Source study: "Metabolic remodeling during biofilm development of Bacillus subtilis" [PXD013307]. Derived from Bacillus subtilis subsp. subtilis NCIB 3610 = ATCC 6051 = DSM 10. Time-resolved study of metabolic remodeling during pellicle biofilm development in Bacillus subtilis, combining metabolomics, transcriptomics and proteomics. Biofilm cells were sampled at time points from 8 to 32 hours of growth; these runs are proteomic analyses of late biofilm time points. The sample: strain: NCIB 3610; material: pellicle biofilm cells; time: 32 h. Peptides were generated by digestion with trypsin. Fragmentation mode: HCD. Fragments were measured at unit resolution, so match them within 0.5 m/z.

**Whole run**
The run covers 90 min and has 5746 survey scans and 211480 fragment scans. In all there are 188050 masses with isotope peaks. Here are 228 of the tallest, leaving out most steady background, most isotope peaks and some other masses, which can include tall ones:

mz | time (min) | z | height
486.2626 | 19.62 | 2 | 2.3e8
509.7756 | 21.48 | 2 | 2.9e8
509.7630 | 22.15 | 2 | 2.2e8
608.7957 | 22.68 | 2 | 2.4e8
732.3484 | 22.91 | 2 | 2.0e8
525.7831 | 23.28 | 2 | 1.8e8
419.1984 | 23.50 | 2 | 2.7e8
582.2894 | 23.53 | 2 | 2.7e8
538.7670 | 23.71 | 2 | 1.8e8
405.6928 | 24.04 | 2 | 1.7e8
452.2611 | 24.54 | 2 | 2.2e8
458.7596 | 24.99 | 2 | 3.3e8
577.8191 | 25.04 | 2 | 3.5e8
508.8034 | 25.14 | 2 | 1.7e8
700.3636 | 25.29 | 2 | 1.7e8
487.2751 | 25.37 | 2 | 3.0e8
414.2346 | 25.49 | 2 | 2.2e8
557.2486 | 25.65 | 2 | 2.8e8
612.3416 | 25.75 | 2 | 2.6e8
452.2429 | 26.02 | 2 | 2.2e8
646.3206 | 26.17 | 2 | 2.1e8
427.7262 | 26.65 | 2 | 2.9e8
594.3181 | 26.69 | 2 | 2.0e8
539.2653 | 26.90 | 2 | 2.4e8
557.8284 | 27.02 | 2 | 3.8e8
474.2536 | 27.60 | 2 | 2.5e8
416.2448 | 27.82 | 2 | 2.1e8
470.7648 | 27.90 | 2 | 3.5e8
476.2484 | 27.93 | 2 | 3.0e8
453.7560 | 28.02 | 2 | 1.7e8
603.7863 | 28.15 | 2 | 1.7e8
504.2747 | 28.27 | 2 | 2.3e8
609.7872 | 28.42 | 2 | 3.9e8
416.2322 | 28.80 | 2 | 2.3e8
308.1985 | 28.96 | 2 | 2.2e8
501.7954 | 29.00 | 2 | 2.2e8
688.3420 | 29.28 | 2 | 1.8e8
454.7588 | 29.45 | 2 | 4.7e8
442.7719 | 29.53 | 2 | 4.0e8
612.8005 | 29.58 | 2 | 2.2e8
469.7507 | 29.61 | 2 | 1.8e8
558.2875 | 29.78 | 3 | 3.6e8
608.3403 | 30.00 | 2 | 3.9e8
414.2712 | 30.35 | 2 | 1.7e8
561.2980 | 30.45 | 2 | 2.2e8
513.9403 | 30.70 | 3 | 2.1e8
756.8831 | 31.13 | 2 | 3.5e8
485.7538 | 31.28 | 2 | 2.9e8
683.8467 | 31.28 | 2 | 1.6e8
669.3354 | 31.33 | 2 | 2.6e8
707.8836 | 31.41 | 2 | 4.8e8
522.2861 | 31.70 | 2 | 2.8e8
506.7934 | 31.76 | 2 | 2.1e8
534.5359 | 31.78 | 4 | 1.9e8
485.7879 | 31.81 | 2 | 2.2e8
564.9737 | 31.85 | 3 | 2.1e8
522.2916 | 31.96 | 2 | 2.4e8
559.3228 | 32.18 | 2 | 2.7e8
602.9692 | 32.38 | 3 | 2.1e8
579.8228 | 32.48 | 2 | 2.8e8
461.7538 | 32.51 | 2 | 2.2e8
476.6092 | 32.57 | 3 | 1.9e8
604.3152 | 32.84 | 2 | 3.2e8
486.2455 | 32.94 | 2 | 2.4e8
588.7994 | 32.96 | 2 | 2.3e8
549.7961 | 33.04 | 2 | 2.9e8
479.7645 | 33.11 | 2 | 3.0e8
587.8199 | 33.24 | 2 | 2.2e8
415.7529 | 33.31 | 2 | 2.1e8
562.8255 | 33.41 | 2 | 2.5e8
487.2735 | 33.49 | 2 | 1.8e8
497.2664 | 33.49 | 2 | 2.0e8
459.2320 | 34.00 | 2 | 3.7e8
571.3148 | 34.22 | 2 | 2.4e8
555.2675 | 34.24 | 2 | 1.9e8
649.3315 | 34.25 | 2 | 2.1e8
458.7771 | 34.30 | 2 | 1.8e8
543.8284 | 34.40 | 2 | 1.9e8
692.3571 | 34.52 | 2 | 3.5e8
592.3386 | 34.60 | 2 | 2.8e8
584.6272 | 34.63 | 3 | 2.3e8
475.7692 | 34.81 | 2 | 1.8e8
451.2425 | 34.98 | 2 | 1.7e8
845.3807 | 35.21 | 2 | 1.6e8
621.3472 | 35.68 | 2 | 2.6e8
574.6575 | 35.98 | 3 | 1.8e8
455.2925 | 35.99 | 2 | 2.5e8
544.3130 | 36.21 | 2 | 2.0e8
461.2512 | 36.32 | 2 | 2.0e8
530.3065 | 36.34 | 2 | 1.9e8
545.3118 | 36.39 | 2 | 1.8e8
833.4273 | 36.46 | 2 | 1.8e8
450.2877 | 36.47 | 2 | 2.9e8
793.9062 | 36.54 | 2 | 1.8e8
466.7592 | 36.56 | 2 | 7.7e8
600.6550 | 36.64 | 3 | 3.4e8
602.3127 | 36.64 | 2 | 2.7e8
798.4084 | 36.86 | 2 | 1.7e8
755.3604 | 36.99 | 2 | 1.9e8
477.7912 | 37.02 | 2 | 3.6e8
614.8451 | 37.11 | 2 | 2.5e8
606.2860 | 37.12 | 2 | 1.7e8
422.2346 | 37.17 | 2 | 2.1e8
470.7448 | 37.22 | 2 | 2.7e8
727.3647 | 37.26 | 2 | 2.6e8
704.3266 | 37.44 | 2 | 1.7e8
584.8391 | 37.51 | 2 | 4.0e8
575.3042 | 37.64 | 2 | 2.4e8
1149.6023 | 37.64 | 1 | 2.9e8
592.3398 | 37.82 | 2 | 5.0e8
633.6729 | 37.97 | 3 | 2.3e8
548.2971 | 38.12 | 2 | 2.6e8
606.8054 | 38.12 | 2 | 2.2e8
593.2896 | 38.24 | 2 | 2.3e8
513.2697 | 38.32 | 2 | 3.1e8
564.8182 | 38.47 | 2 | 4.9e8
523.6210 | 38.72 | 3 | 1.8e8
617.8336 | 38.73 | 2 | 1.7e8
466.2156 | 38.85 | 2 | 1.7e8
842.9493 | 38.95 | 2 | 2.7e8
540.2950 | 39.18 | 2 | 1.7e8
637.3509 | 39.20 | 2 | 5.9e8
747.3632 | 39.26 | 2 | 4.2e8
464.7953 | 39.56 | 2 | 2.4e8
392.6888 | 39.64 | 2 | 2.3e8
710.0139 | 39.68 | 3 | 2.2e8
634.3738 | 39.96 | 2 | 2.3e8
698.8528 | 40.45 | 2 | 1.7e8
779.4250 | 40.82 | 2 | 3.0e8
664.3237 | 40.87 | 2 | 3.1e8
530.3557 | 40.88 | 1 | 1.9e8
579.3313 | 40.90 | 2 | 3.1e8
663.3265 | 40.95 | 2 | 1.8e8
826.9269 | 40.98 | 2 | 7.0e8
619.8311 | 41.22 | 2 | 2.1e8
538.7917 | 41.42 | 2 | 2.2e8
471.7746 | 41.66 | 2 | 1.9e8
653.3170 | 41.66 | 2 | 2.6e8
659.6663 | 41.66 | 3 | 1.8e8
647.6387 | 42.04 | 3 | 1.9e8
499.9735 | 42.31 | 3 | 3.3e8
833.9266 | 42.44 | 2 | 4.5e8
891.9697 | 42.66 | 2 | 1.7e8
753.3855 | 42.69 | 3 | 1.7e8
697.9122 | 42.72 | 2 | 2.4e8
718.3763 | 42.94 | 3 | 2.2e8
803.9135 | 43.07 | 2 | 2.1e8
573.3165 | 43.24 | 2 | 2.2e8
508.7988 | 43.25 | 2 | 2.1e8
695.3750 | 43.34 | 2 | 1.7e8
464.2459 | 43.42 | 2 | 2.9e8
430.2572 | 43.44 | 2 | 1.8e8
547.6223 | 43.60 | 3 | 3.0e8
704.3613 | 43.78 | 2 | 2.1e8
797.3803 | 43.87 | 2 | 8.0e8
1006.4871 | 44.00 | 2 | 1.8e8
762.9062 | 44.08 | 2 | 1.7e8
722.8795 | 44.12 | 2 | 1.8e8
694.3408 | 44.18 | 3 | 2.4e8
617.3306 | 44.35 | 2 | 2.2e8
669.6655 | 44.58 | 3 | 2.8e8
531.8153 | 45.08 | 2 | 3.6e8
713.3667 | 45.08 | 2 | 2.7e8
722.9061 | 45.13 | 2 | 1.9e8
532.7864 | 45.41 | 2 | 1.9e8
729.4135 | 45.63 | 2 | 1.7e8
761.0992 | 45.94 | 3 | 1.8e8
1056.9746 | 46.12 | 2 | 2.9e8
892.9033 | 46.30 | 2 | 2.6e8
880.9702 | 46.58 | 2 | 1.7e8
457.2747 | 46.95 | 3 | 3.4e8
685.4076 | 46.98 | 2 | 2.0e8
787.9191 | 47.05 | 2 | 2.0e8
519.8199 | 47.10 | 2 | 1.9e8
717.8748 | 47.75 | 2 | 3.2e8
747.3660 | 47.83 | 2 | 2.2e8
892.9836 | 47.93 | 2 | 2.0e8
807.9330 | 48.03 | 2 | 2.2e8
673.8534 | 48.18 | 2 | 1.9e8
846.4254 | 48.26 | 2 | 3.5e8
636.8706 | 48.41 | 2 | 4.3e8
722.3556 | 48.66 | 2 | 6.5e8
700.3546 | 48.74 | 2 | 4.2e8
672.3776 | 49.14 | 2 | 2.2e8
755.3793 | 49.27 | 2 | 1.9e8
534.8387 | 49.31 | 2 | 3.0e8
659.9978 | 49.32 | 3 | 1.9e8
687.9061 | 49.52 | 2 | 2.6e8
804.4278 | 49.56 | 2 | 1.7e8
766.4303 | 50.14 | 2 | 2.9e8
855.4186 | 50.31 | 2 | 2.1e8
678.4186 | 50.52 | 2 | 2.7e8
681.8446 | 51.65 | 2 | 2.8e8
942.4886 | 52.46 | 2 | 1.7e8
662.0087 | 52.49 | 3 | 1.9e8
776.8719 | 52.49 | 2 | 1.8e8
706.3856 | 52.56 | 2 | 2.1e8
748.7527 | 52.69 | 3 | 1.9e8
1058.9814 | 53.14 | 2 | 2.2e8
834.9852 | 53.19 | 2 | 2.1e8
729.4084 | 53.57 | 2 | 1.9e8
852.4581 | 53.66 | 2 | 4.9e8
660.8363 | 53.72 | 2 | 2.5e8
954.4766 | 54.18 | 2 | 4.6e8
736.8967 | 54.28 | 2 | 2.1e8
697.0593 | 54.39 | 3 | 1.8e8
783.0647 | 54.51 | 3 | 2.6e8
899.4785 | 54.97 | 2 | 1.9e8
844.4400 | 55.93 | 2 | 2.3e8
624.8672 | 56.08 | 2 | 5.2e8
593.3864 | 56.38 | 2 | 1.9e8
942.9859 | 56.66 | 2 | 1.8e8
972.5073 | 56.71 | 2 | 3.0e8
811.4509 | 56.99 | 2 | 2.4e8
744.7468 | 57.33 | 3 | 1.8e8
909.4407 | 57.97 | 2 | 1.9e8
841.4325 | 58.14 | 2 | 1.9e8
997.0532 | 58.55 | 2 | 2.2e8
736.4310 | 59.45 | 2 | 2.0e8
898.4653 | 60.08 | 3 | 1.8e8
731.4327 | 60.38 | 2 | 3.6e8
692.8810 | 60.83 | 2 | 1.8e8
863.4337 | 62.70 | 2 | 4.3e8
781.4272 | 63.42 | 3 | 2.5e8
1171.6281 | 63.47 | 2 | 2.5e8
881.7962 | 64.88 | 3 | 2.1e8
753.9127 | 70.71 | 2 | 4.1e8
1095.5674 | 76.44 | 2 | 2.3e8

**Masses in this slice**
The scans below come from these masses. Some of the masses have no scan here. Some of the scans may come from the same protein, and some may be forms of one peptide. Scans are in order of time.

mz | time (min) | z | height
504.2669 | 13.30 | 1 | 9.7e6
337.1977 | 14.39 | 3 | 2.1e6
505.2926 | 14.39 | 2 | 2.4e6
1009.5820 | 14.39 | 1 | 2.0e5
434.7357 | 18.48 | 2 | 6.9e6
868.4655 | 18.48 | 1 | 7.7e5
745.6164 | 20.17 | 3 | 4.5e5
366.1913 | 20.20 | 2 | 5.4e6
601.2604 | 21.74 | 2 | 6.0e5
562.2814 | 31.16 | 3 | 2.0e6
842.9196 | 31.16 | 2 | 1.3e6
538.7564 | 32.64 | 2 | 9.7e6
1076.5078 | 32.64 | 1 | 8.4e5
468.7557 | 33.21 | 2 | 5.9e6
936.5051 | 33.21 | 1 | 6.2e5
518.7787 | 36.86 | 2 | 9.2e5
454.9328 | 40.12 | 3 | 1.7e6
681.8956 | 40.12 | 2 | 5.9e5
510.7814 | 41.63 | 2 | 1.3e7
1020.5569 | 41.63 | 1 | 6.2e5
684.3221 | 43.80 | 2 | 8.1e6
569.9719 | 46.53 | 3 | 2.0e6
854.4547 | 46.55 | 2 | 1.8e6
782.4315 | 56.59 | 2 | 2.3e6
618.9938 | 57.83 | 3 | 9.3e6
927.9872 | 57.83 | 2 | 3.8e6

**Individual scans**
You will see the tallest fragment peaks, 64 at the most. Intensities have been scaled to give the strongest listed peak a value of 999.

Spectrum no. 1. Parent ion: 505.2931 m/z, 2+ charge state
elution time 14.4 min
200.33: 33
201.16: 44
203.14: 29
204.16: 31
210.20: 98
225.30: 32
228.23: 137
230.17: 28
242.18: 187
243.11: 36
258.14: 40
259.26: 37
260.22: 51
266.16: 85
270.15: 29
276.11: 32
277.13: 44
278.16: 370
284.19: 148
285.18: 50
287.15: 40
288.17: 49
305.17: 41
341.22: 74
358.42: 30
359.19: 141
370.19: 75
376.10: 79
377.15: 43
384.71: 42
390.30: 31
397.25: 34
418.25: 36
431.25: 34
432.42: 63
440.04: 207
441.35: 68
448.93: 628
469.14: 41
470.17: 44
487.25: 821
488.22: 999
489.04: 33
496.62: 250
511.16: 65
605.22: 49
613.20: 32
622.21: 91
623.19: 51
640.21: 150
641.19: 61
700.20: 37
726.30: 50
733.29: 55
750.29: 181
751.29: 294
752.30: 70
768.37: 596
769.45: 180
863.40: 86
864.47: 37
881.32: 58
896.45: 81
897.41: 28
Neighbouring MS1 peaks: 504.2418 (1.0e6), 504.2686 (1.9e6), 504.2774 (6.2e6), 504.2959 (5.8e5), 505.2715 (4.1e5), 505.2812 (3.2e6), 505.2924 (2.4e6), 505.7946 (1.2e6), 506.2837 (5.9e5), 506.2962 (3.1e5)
Putative peptide: IKQENIHK (prob. 0.99)
Source protein: Putative peptide biosynthesis protein YydG (yydG, Q45595)
Peak labels: b2+ at 242.18, y2-H2O+ at 266.16, y2+ at 284.19, b3+ at 370.19, y6++ at 384.71, y3+ at 397.25, y7++ at 448.93, y4+ at 511.16, b5+ at 613.20, y5-H2O+ at 622.21, y5+ at 640.21, y5+ isotope at 641.19, b6+ at 726.30, y6-H2O+ at 750.29, y6-NH3+ at 751.29, y6-NH3+ isotope at 752.30, y6+ at 768.37, y6+ isotope at 769.45, b7+ at 863.40, b7+ isotope at 864.47, y7+ at 896.45, y7+ isotope at 897.41

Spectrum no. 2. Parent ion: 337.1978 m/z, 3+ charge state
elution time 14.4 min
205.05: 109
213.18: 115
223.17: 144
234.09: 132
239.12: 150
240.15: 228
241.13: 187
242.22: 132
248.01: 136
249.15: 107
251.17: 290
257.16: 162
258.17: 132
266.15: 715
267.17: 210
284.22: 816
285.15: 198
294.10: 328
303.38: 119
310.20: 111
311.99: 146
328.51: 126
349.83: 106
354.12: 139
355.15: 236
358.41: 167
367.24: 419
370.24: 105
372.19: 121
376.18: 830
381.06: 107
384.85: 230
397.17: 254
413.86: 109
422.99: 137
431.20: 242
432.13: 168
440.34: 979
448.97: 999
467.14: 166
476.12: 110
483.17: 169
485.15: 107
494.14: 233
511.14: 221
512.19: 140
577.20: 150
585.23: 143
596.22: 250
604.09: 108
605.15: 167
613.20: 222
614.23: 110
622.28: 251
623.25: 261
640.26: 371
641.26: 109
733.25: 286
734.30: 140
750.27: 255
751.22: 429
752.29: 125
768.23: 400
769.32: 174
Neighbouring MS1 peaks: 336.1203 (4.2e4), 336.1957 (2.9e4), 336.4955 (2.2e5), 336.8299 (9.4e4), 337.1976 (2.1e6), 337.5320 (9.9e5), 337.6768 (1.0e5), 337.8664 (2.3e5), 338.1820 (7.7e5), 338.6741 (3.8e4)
The same neutral mass as scan 1, at another charge and at about the same time. Shared peaks include that scan's b5+, y2+, y3+, y4+, y5+, y6+, y6++ and y7++.
Putative peptide: IKQENIHK (prob. 0.99)
Source protein: Putative peptide biosynthesis protein YydG (yydG, Q45595)
Peak labels: y2-H2O+ at 266.15, y2+ at 284.22, b3+ at 370.24, y6++ at 384.85, y3+ at 397.17, y7++ at 448.97, y4+ at 511.14, b5+ at 613.20, b5+ isotope at 614.23, y5+ at 640.26, y5+ isotope at 641.26, y6+ at 768.23, y6+ isotope at 769.32

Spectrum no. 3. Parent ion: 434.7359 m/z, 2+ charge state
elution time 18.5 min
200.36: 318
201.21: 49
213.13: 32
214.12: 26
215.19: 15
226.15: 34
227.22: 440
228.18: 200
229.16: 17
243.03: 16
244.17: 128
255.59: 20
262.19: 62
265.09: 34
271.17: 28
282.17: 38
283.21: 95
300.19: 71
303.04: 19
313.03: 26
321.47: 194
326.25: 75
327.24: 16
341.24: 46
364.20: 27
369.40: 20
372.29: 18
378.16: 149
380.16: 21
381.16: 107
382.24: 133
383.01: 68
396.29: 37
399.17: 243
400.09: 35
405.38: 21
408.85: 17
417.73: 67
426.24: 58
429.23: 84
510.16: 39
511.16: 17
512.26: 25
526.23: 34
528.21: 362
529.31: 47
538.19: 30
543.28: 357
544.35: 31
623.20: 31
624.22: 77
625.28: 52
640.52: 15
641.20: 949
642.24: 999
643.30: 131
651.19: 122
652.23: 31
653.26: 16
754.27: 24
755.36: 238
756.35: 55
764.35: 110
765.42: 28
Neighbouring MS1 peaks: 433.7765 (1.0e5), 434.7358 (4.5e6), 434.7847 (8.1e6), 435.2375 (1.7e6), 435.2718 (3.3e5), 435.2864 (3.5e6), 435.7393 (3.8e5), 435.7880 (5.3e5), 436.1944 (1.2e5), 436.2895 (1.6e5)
Putative peptide: NILEHSR (prob. 0.95)
Source protein: Putative peptide biosynthesis protein YydG (yydG, Q45595)
Peak labels: y2-H2O+ at 244.17, y2+ at 262.19, y5++ at 321.47, b3+ at 341.24, y6++ at 378.16, y3-H2O+ at 381.16, y3-NH3+ at 382.24, y3+ at 399.17, y3+ isotope at 400.09, y4-H2O+ at 510.16, y4+ at 528.21, y4+ isotope at 529.31, y5-H2O+ at 623.20, y5+ at 641.20, y6+ at 754.27

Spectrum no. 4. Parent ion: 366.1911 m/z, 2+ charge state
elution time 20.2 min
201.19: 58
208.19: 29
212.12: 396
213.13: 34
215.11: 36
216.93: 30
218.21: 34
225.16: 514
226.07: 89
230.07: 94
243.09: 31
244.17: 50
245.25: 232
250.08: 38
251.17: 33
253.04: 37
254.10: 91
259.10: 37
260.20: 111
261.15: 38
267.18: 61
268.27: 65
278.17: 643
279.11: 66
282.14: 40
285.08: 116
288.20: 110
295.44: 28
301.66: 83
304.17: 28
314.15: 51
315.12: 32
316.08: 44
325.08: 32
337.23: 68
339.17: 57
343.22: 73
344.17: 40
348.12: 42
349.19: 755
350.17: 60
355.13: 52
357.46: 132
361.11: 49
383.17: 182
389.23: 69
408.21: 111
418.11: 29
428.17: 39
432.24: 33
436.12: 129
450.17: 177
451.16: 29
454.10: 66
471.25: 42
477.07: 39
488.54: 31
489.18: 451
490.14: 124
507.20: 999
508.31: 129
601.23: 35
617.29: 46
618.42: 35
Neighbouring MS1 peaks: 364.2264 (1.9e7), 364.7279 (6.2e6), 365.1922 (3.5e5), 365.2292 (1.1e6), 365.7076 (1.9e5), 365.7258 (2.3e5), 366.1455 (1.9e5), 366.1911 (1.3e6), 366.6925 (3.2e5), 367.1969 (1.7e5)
Putative peptide: no peptide assigned

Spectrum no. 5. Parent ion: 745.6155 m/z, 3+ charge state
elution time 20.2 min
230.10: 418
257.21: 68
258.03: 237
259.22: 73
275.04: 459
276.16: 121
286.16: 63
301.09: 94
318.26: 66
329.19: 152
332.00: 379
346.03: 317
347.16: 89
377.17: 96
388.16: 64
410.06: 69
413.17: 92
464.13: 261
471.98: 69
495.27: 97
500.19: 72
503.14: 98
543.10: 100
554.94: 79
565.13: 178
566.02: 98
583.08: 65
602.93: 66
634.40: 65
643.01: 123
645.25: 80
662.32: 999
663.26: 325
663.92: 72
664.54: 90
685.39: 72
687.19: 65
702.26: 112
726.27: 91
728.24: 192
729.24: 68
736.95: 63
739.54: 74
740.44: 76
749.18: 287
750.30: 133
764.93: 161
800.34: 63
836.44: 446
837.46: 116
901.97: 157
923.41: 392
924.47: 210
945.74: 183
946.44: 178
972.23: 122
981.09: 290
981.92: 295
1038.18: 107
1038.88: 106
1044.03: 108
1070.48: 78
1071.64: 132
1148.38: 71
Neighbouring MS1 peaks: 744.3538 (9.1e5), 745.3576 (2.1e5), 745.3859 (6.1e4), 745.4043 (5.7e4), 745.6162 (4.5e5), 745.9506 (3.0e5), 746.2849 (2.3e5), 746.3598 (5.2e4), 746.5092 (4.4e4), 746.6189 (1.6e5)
Putative peptide: C[+57.0215]NASC[+57.0215]DHC[+57.0215]C[+57.0215]FSSSPTSTTR (prob. 0.99)
Source protein: Putative peptide biosynthesis protein YydG (yydG, Q45595)
Peak labels: b2-NH3+ or y2-H2O+ at 258.03, b2+ at 275.04, y6++ at 332.00, b3+ at 346.03, y3+ at 377.17, y4+ at 464.13, b8++ at 503.14, a5+ or y5+ at 565.13, b9++ at 583.08, y6-NH3+ at 645.25, y6+ at 662.32, y6+ isotope at 663.26, precursor-H2O+++ at 739.54, y7+ at 749.18, y7+ isotope at 750.30, y8+ at 836.44, y8+ isotope at 837.46, y15++ at 901.97, y9+ at 923.41, y9+ isotope at 924.47, y16++ at 945.74, y17++ at 981.09, y18++ at 1038.18, y10+ at 1070.48

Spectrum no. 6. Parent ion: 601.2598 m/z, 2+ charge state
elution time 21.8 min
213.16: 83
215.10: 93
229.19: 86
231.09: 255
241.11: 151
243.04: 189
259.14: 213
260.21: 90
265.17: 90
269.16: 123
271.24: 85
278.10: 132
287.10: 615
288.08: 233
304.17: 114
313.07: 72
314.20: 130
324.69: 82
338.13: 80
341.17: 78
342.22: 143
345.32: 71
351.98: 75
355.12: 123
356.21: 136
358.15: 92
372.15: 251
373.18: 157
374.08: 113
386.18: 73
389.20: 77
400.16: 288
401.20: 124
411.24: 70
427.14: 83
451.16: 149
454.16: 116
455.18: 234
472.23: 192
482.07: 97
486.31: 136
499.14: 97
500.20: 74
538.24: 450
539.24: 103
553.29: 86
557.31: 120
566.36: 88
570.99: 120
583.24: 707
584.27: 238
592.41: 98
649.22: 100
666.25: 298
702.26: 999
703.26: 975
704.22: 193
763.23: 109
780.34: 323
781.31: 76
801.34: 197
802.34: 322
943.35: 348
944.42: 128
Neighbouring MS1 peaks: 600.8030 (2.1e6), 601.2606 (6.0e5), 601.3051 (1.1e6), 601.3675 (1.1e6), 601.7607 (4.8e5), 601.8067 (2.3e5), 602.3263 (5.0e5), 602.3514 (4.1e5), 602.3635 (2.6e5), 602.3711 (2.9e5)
Putative peptide: EEYNQSFER (prob. 0.99)
Source protein: Putative peptide biosynthesis protein YydG (yydG, Q45595)
Peak labels: a2+ at 231.09, b2-H2O+ at 241.11, b2+ at 259.14, y2-NH3+ at 287.10, y2+ at 304.17, y3+ at 451.16, y7++ at 472.23, y4+ at 538.24, y4+ isotope at 539.24, precursor-H2O++ at 592.41, y5-NH3+ at 649.22, y5+ at 666.25, y6+ at 780.34, y6+ isotope at 781.31, y7+ at 943.35, y7+ isotope at 944.42

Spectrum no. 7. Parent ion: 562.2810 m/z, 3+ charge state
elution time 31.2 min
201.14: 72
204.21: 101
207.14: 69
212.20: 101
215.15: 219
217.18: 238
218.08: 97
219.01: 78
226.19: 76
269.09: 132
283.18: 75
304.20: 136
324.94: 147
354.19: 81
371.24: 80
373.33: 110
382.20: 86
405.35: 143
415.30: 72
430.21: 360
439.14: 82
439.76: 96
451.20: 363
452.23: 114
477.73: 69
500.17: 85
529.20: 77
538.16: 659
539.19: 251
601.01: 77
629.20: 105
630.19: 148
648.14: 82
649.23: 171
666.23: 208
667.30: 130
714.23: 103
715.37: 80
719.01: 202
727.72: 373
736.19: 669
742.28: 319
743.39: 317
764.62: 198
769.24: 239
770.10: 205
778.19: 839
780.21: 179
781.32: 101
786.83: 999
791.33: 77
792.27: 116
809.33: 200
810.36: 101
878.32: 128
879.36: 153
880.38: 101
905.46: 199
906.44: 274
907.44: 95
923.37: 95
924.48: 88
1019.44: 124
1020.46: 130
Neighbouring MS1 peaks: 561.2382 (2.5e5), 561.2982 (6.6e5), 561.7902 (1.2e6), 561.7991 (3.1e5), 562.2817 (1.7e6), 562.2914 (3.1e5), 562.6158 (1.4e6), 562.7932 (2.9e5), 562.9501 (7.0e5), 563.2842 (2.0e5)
Against scan 6, this peptide measures about 483.32 Da heavier. Recurring here: scan 6's y2+, y3+, y4+, y5+ and y6+. Shifted by that mass: that scan's b2+ to 742.28 (b6+ here).
Putative peptide: ITLREEYNQSFER (prob. 0.99)
Source protein: Putative peptide biosynthesis protein YydG (yydG, Q45595)
Peak labels: b2+ at 215.15, y3++ at 226.19, y2+ at 304.20, y3+ at 451.20, y3+ isotope at 452.23, y4+ at 538.16, y4+ isotope at 539.19, y9++ at 601.01, y5-H2O+ at 648.14, y5-NH3+ at 649.23, y5+ at 666.23, y11++ at 736.19, b6+ at 742.28, y6+ at 780.21, y6+ isotope at 781.32, y12++ at 786.83, b7+ at 905.46, b8+ at 1019.44

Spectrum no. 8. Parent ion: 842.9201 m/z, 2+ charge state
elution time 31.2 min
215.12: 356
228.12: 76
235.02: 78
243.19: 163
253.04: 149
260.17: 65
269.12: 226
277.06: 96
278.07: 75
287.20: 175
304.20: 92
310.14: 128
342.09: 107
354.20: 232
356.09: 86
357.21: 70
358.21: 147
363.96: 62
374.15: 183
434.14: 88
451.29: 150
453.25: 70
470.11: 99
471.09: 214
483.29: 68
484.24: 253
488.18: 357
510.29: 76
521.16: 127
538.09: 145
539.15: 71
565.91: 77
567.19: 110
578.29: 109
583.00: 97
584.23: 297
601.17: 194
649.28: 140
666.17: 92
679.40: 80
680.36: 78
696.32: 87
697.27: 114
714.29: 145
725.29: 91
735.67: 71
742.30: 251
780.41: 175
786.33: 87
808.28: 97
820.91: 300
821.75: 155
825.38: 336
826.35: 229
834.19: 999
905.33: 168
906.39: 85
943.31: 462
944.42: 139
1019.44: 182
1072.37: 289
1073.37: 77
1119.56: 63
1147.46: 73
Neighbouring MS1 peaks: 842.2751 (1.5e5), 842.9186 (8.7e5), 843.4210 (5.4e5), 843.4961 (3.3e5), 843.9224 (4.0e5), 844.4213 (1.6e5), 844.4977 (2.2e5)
The same neutral mass as scan 7, in a different charge state and at about the same time. Recurring here: scan 7's b7+, b8+, y2+, y3+, y4+, y5+, y6+ and y9++.
Putative peptide: ITLREEYNQSFER (prob. 0.99)
Source protein: Putative peptide biosynthesis protein YydG (yydG, Q45595)
Peak labels: b2+ at 215.12, y2+ at 304.20, b3-H2O+ at 310.14, y3-NH3+ at 434.14, y3+ at 451.29, b7++ at 453.25, b4+ at 484.24, b8++ at 510.29, y4-NH3+ at 521.16, y4+ at 538.09, y9++ at 601.17, y5+ at 666.17, y10++ at 679.40, a6+ at 714.29, b6-NH3+ at 725.29, y11++ at 735.67, b6+ at 742.30, y6+ at 780.41, y12++ at 786.33, precursor-H2O++ at 834.19, b7+ at 905.33, b7+ isotope at 906.39, y7+ at 943.31, y7+ isotope at 944.42, b8+ at 1019.44, y8+ at 1072.37, y8+ isotope at 1073.37, a9+ at 1119.56, b9+ at 1147.46

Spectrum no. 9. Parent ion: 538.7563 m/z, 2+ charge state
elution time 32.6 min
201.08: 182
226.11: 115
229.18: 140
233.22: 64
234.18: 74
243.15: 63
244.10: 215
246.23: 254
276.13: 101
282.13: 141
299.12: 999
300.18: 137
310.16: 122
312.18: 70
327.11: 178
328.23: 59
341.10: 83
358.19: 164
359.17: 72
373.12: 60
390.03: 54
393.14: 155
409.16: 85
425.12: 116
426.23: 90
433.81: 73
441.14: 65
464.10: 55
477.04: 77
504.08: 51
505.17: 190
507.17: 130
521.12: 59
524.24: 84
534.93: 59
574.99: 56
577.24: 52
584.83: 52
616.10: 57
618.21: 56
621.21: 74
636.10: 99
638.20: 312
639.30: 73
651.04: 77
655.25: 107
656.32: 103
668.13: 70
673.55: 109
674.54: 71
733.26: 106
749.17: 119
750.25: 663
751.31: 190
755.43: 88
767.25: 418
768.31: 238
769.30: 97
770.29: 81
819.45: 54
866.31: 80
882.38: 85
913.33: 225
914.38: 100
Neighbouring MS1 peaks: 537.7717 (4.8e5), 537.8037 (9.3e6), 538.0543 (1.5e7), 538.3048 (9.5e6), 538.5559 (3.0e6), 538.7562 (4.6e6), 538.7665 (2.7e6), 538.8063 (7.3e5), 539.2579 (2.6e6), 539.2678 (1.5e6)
Putative peptide: YYNENFKV (prob. 0.99)
Source protein: Putative peptide biosynthesis protein YydG (yydG, Q45595)
Peak labels: y2+ at 246.23, a2+ at 299.12, b2+ at 327.11, y3+ at 393.14, b3+ at 441.14, y4+ at 507.17, y5-H2O+ at 618.21, y5+ at 636.10, y6-NH3+ at 733.26, y6+ at 750.25, y6+ isotope at 751.31, y7+ at 913.33, y7+ isotope at 914.38

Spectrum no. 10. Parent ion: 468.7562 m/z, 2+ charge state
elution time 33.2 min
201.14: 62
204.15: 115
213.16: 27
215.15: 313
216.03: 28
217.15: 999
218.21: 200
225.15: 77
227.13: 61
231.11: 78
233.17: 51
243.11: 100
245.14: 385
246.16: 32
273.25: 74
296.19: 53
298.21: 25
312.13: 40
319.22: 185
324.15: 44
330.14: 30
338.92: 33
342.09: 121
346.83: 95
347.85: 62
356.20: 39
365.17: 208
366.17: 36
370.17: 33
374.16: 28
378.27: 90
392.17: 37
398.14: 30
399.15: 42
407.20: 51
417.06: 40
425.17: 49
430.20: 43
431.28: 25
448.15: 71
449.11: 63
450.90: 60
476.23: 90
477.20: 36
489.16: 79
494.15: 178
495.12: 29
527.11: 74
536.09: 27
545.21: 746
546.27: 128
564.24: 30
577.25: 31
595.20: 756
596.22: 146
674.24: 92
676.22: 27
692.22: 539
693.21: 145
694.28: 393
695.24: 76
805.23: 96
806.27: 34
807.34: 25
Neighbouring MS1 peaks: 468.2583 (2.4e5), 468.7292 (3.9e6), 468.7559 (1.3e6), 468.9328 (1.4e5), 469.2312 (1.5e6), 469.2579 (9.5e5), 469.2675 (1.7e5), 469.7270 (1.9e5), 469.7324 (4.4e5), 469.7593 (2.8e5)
Putative peptide: ELVTEFAK (prob. 0.99)
Source protein: Putative peptide biosynthesis protein YydG (yydG, Q45595)
Peak labels: a2+ at 215.15, b2+ at 243.11, b3-H2O+ at 324.15, b3+ at 342.09, y3+ at 365.17, y3+ isotope at 366.17, b4-H2O+ at 425.17, y4-H2O+ at 476.23, y4+ at 494.15, y4+ isotope at 495.12, y5-H2O+ at 577.25, y5+ at 595.20, y5+ isotope at 596.22, y6-H2O+ at 676.22, y6+ at 694.28, y6+ isotope at 695.24

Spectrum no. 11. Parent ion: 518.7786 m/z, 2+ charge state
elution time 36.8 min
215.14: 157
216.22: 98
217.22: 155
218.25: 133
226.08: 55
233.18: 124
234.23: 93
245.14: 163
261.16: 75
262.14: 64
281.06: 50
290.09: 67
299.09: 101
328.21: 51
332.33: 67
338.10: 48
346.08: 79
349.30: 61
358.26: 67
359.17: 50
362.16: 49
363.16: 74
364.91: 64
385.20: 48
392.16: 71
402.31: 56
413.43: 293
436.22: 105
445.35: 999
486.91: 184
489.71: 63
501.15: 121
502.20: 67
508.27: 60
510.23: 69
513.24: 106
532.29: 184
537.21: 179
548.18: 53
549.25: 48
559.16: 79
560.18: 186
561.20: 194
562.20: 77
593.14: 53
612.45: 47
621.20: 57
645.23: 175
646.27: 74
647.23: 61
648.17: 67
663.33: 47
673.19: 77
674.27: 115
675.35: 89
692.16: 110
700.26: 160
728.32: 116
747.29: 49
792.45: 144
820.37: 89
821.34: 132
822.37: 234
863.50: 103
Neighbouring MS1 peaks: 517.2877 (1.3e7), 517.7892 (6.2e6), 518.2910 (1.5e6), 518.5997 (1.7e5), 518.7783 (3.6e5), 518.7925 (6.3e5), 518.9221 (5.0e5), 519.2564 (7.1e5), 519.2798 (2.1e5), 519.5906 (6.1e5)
Putative peptide: FPM[+15.9949]ISVGAAK (prob. 0.99)
Source protein: Putative peptide biosynthesis protein YydG (yydG, Q45595)
Peak labels: a2+ at 217.22, b2+ at 245.14, y4-H2O+ at 328.21, b3+ at 392.16, y5+ at 445.35, y6+ at 532.29, a6+ at 663.33, y8+ at 792.45

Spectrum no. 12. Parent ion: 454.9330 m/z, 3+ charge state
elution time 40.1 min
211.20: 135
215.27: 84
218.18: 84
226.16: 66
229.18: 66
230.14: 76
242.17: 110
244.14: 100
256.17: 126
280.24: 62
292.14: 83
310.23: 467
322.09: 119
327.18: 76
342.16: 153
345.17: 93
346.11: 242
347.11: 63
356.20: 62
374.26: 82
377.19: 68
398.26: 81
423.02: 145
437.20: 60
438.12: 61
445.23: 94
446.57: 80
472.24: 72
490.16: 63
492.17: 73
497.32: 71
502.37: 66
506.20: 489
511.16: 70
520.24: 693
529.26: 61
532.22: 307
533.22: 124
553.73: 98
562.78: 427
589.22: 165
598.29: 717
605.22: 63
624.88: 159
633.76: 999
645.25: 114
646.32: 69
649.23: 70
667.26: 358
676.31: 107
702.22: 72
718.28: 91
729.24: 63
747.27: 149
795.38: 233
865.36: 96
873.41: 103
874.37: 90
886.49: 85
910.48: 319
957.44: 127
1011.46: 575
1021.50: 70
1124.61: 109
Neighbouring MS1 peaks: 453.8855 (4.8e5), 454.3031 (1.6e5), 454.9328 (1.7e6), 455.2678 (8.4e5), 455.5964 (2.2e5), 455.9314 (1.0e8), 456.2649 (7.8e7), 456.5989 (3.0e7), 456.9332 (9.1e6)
Compared with scan 11, the neutral mass is about 326.23 Da heavier. Shared peaks include that scan's y5+ and y6+. Shifted by that mass: scan 11's b3+ to 718.28 (b6+ here).
Putative peptide: ITKFPMISVGAAK (prob. 0.90)
Source protein: Putative peptide biosynthesis protein YydG (yydG, Q45595)
Peak labels: b2+ at 215.27, y2+ at 218.18, y4+ at 346.11, y9++ at 437.20, y5+ at 445.23, b4-H2O+ at 472.24, b4+ at 490.16, y6+ at 532.22, y6+ isotope at 533.22, y7+ at 645.25, b6+ at 718.28, y9+ at 873.41

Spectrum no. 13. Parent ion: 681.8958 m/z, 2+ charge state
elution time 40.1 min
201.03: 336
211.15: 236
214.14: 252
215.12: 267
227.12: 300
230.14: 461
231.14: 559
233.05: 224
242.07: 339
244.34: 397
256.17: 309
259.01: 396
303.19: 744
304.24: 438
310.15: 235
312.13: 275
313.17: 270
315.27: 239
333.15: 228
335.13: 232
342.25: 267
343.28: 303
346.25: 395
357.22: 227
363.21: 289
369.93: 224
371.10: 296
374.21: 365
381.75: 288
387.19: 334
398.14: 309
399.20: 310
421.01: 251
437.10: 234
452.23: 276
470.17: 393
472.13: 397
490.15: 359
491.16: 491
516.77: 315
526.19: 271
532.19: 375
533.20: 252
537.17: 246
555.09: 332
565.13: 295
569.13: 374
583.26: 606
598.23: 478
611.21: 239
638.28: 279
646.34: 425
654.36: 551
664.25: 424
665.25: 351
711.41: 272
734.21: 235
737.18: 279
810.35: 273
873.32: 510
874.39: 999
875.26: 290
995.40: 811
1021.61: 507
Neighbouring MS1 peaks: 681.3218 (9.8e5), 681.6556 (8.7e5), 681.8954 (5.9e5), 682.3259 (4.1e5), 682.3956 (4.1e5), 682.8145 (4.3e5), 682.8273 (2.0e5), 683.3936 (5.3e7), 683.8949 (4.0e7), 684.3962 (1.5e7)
The same neutral mass as scan 12, in a different charge state and at about the same time. Recurring here: scan 12's b2+, b4+, y4+, y6+, y9+ and y9++.
Putative peptide: ITKFPMISVGAAK (prob. 0.90)
Source protein: Putative peptide biosynthesis protein YydG (yydG, Q45595)
Peak labels: b2+ at 215.12, a3+ at 315.27, b3+ at 343.28, y4+ at 346.25, y9++ at 437.10, b4-H2O+ at 472.13, b4+ at 490.15, y6+ at 532.19, b5-H2O+ at 569.13, y9+ at 873.32

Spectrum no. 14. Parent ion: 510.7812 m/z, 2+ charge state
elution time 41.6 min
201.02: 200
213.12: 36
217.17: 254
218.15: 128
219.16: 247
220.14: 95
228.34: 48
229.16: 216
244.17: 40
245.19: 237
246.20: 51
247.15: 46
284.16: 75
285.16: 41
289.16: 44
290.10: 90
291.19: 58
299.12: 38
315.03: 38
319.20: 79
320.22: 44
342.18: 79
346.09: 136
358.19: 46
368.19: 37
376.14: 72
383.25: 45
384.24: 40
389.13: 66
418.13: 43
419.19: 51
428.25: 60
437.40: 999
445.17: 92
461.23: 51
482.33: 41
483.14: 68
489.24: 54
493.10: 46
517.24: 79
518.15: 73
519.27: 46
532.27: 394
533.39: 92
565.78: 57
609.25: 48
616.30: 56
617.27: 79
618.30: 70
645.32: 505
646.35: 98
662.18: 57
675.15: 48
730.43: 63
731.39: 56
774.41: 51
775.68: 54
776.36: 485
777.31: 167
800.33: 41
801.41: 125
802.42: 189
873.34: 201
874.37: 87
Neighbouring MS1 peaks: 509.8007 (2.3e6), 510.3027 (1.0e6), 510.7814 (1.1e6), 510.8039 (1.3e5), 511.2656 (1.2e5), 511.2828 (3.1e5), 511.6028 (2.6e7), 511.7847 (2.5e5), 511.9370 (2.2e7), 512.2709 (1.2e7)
Compared with scan 11, this peptide measures about 15.99 Da lighter. Shared peaks include that scan's b2+, y5+ and y6+. Moved by the same mass: that scan's b3+ to 376.14, y8+ to 776.36.
Putative peptide: FPMISVGAAK (prob. 0.99)
Source protein: Putative peptide biosynthesis protein YydG (yydG, Q45595)
Peak labels: y2-NH3+ at 201.02, a2+ at 217.17, b2+ at 245.19, y3+ at 289.16, y4+ at 346.09, b3+ at 376.14, y9++ at 437.40, y5+ at 445.17, a4+ at 461.23, b4+ at 489.24, y6+ at 532.27, y6+ isotope at 533.39, y7+ at 645.32, y7+ isotope at 646.35, y8+ at 776.36, y8+ isotope at 777.31, y9+ at 873.34

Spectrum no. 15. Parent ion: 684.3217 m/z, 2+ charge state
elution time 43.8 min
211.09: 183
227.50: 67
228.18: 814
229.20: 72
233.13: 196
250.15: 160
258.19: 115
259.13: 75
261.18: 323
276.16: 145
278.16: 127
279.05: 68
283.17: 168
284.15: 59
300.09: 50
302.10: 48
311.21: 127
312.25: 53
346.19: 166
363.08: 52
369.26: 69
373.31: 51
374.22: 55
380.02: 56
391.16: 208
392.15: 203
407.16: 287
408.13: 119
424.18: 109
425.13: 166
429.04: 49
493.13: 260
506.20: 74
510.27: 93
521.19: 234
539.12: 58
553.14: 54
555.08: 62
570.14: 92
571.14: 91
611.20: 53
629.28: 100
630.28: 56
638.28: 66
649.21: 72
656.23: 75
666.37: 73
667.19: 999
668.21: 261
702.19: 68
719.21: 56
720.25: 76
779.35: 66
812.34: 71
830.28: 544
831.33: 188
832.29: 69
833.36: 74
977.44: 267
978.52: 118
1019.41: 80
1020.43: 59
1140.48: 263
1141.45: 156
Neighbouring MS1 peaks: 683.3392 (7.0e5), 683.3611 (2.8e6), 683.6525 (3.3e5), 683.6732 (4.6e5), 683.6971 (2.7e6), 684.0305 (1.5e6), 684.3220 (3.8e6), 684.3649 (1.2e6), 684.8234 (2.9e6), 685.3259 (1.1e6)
Putative peptide: INYFYPYMEK (prob. 0.99)
Source protein: Putative peptide biosynthesis protein YydG (yydG, Q45595)
Peak labels: b2-NH3+ at 211.09, b2+ at 228.18, y2-H2O+ at 258.19, y2+ at 276.16, a3+ at 363.08, b3-NH3+ at 374.22, b3+ at 391.16, y3+ at 407.16, a4+ at 510.27, b4-NH3+ at 521.19, y4-NH3+ at 553.14, y4+ at 570.14, y5-H2O+ at 649.21, y5+ at 667.19, y5+ isotope at 668.21, y6-H2O+ at 812.34, y6+ at 830.28, y6+ isotope at 831.33, y7+ at 977.44, y7+ isotope at 978.52, y8+ at 1140.48, y8+ isotope at 1141.45

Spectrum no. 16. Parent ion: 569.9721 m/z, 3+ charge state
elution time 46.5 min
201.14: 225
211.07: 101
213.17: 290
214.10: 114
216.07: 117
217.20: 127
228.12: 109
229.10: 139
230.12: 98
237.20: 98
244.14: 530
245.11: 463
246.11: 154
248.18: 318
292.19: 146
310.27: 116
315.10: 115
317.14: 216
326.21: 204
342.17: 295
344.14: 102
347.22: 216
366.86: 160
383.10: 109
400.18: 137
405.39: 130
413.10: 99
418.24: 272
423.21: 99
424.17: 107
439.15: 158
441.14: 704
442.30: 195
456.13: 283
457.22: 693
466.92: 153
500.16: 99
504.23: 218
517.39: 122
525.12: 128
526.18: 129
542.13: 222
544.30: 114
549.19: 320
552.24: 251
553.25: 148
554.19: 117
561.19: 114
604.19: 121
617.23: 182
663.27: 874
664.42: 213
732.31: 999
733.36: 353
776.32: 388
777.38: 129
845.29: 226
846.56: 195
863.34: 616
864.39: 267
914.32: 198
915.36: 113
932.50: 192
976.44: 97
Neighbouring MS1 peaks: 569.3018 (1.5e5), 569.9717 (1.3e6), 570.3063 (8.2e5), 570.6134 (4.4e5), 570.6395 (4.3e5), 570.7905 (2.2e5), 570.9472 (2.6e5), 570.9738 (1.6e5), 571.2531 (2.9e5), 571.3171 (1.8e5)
Putative peptide: KYPDIDISLNMAVTK (prob. 0.99)
Source protein: Putative peptide biosynthesis protein YydG (yydG, Q45595)
Peak labels: y2+ at 248.18, b2+ at 292.19, y3+ at 347.22, b6++ at 366.86, y4-H2O+ at 400.18, y4+ at 418.24, b7++ or y8-H2O++ at 423.21, b8++ at 466.92, b4+ at 504.23, y5+ at 549.19, b5+ at 617.23, y6+ at 663.27, y6+ isotope at 664.42, b6+ at 732.31, b6+ isotope at 733.36, y7+ at 776.32, y7+ isotope at 777.38, b7+ at 845.29, y8+ at 863.34, y8+ isotope at 864.39, b8+ at 932.50, y9+ at 976.44

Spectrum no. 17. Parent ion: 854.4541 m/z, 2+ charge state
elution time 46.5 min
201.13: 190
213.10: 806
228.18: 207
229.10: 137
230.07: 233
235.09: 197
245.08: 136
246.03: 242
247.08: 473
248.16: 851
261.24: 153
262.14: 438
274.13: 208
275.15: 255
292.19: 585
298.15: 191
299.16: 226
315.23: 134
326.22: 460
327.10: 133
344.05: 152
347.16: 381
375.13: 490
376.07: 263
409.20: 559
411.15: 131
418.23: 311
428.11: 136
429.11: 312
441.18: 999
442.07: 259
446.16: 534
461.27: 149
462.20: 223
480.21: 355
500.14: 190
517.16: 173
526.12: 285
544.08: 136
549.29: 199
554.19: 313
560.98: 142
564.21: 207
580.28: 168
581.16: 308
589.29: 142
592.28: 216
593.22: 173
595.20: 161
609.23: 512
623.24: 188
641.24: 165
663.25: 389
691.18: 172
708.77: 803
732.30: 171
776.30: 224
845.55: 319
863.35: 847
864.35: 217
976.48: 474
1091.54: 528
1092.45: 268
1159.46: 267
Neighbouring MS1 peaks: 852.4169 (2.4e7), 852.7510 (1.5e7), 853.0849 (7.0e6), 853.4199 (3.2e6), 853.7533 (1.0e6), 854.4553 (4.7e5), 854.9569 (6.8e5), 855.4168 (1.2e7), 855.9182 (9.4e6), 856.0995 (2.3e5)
The same neutral mass as scan 16, in a different charge state and at about the same time. Recurring here: scan 16's y2+, y3+, y4+, y5+, y6+, y7+, y8+ and y9+.
Putative peptide: KYPDIDISLNMAVTK (prob. 0.99)
Source protein: Putative peptide biosynthesis protein YydG (yydG, Q45595)
Peak labels: y2+ at 248.16, b2-H2O+ at 274.13, b2-NH3+ at 275.15, b2+ at 292.19, y3+ at 347.16, y4+ at 418.23, y5+ at 549.29, b10++ at 580.28, a5+ at 589.29, y6+ at 663.25, y13++ at 708.77, b6+ at 732.30, y7+ at 776.30, precursor-H2O++ at 845.55, y8+ at 863.35, y8+ isotope at 864.35, y9+ at 976.48, y10+ at 1091.54, y10+ isotope at 1092.45, b10+ at 1159.46

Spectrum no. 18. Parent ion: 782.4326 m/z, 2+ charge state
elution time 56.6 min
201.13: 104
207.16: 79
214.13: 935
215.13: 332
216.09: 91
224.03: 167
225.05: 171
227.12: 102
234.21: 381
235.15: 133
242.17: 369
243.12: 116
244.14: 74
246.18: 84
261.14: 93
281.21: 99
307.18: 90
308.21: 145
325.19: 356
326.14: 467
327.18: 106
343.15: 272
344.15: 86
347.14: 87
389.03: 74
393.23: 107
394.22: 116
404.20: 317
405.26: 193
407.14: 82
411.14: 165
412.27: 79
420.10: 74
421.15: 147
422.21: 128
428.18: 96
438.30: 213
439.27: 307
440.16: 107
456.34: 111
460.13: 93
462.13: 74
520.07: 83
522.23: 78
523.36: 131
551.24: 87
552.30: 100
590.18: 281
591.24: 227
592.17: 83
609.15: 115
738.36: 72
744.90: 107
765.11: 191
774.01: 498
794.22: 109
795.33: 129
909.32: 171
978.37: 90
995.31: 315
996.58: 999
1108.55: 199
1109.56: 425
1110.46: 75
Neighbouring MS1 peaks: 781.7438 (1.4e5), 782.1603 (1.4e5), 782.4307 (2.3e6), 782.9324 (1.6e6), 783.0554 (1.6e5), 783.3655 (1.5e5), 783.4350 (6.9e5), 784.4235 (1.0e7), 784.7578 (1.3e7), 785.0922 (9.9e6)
Putative peptide: QITLISNGFWGLSK (prob. 0.99)
Source protein: Putative peptide biosynthesis protein YydG (yydG, Q45595)
Peak labels: a2+ at 214.13, b2-H2O+ at 224.03, b2-NH3+ at 225.05, y2+ at 234.21, b2+ at 242.17, b3-H2O+ at 325.19, b3-NH3+ at 326.14, b3+ at 343.15, y3+ at 347.14, y4+ at 404.20, a4+ at 428.18, b4-H2O+ at 438.30, b4-NH3+ at 439.27, b4-NH3+ isotope at 440.16, b4+ at 456.34, b5-H2O+ at 551.24, b5-NH3+ at 552.30, y5+ at 590.18, y7+ at 794.22, y9-NH3+ at 978.37, y9+ at 995.31, y10+ at 1108.55

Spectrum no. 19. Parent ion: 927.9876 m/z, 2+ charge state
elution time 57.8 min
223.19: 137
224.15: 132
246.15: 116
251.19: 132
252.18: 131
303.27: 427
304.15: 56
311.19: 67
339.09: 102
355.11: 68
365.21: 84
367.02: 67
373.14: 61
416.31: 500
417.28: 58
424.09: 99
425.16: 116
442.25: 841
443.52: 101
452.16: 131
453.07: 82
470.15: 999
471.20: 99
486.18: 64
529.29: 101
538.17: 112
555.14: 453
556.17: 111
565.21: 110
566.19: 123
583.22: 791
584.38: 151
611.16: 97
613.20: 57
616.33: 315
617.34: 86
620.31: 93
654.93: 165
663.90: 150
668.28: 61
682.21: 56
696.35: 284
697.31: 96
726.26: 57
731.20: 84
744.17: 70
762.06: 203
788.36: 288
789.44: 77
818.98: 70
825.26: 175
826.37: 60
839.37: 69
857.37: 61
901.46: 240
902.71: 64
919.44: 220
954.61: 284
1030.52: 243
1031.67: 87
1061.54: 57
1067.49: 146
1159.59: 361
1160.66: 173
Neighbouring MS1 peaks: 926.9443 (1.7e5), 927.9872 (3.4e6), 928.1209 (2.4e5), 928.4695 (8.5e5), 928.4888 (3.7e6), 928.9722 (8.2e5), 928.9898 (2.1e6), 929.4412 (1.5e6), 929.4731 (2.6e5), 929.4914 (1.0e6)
Putative peptide: MSNHILEELGDSILGVK (prob. 0.99)
Source protein: Putative peptide biosynthesis protein YydG (yydG, Q45595)
Peak labels: y2+ at 246.15, y3+ at 303.27, y4+ at 416.31, y4+ isotope at 417.28, y9-H2O++ or a4+ at 442.25, b4-H2O+ at 452.16, b4+ at 470.15, b4+ isotope at 471.20, y5+ at 529.29, a5+ at 555.14, b5-H2O+ at 565.21, b5-NH3+ at 566.19, b5+ at 583.22, b5+ isotope at 584.38, y6+ at 616.33, y6+ isotope at 617.34, b11++ at 620.31, b12++ at 663.90, a6+ at 668.28, b6+ at 696.35, b6+ isotope at 697.31, y14++ at 762.06, y8+ at 788.36, y8+ isotope at 789.44, y15++ at 818.98, b7+ at 825.26, b7+ isotope at 826.37, y9+ at 901.46, y10+ at 1030.52, y10+ isotope at 1031.67, b9+ at 1067.49, y11+ at 1159.59, y11+ isotope at 1160.66

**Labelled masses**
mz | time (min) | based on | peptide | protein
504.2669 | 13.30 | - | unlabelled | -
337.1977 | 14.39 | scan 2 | IKQENIHK | yydG
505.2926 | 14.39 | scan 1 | IKQENIHK | yydG
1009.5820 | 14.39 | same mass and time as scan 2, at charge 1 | IKQENIHK | yydG
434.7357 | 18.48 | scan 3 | NILEHSR | yydG
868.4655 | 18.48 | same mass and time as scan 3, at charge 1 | NILEHSR | yydG
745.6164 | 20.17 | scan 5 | C[+57.0215]NASC[+57.0215]DHC[+57.0215]C[+57.0215]FSSSPTSTTR | yydG
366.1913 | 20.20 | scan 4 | unlabelled | -
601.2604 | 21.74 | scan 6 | EEYNQSFER | yydG
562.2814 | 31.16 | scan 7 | ITLREEYNQSFER | yydG
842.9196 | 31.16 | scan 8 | ITLREEYNQSFER | yydG
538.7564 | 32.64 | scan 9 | YYNENFKV | yydG
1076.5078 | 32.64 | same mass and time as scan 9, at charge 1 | YYNENFKV | yydG
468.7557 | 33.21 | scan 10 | ELVTEFAK | yydG
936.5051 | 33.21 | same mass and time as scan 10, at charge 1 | ELVTEFAK | yydG
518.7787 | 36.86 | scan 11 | FPM[+15.9949]ISVGAAK | yydG
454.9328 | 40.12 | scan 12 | ITKFPMISVGAAK | yydG
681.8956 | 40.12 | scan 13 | ITKFPMISVGAAK | yydG
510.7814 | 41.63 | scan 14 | FPMISVGAAK | yydG
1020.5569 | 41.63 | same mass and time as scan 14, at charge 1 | FPMISVGAAK | yydG
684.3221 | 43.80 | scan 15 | INYFYPYMEK | yydG
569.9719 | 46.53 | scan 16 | KYPDIDISLNMAVTK | yydG
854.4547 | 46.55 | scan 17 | KYPDIDISLNMAVTK | yydG
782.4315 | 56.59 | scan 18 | QITLISNGFWGLSK | yydG
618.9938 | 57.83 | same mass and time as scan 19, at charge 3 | MSNHILEELGDSILGVK | yydG
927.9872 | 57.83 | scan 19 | MSNHILEELGDSILGVK | yydG

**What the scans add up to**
- Scans 1, 2, 3, 5, 6, 7, 8, 9, 10, 11, 12, 13, 14, 15, 16, 17, 18 and 19: 13 peptides of Putative peptide biosynthesis protein YydG (yydG, Q45595). These scans cover residues 14-32, 40-47, 81-94, 131-152, 155-184, 187-194, 232-244 and 302-319 of its 319 residues.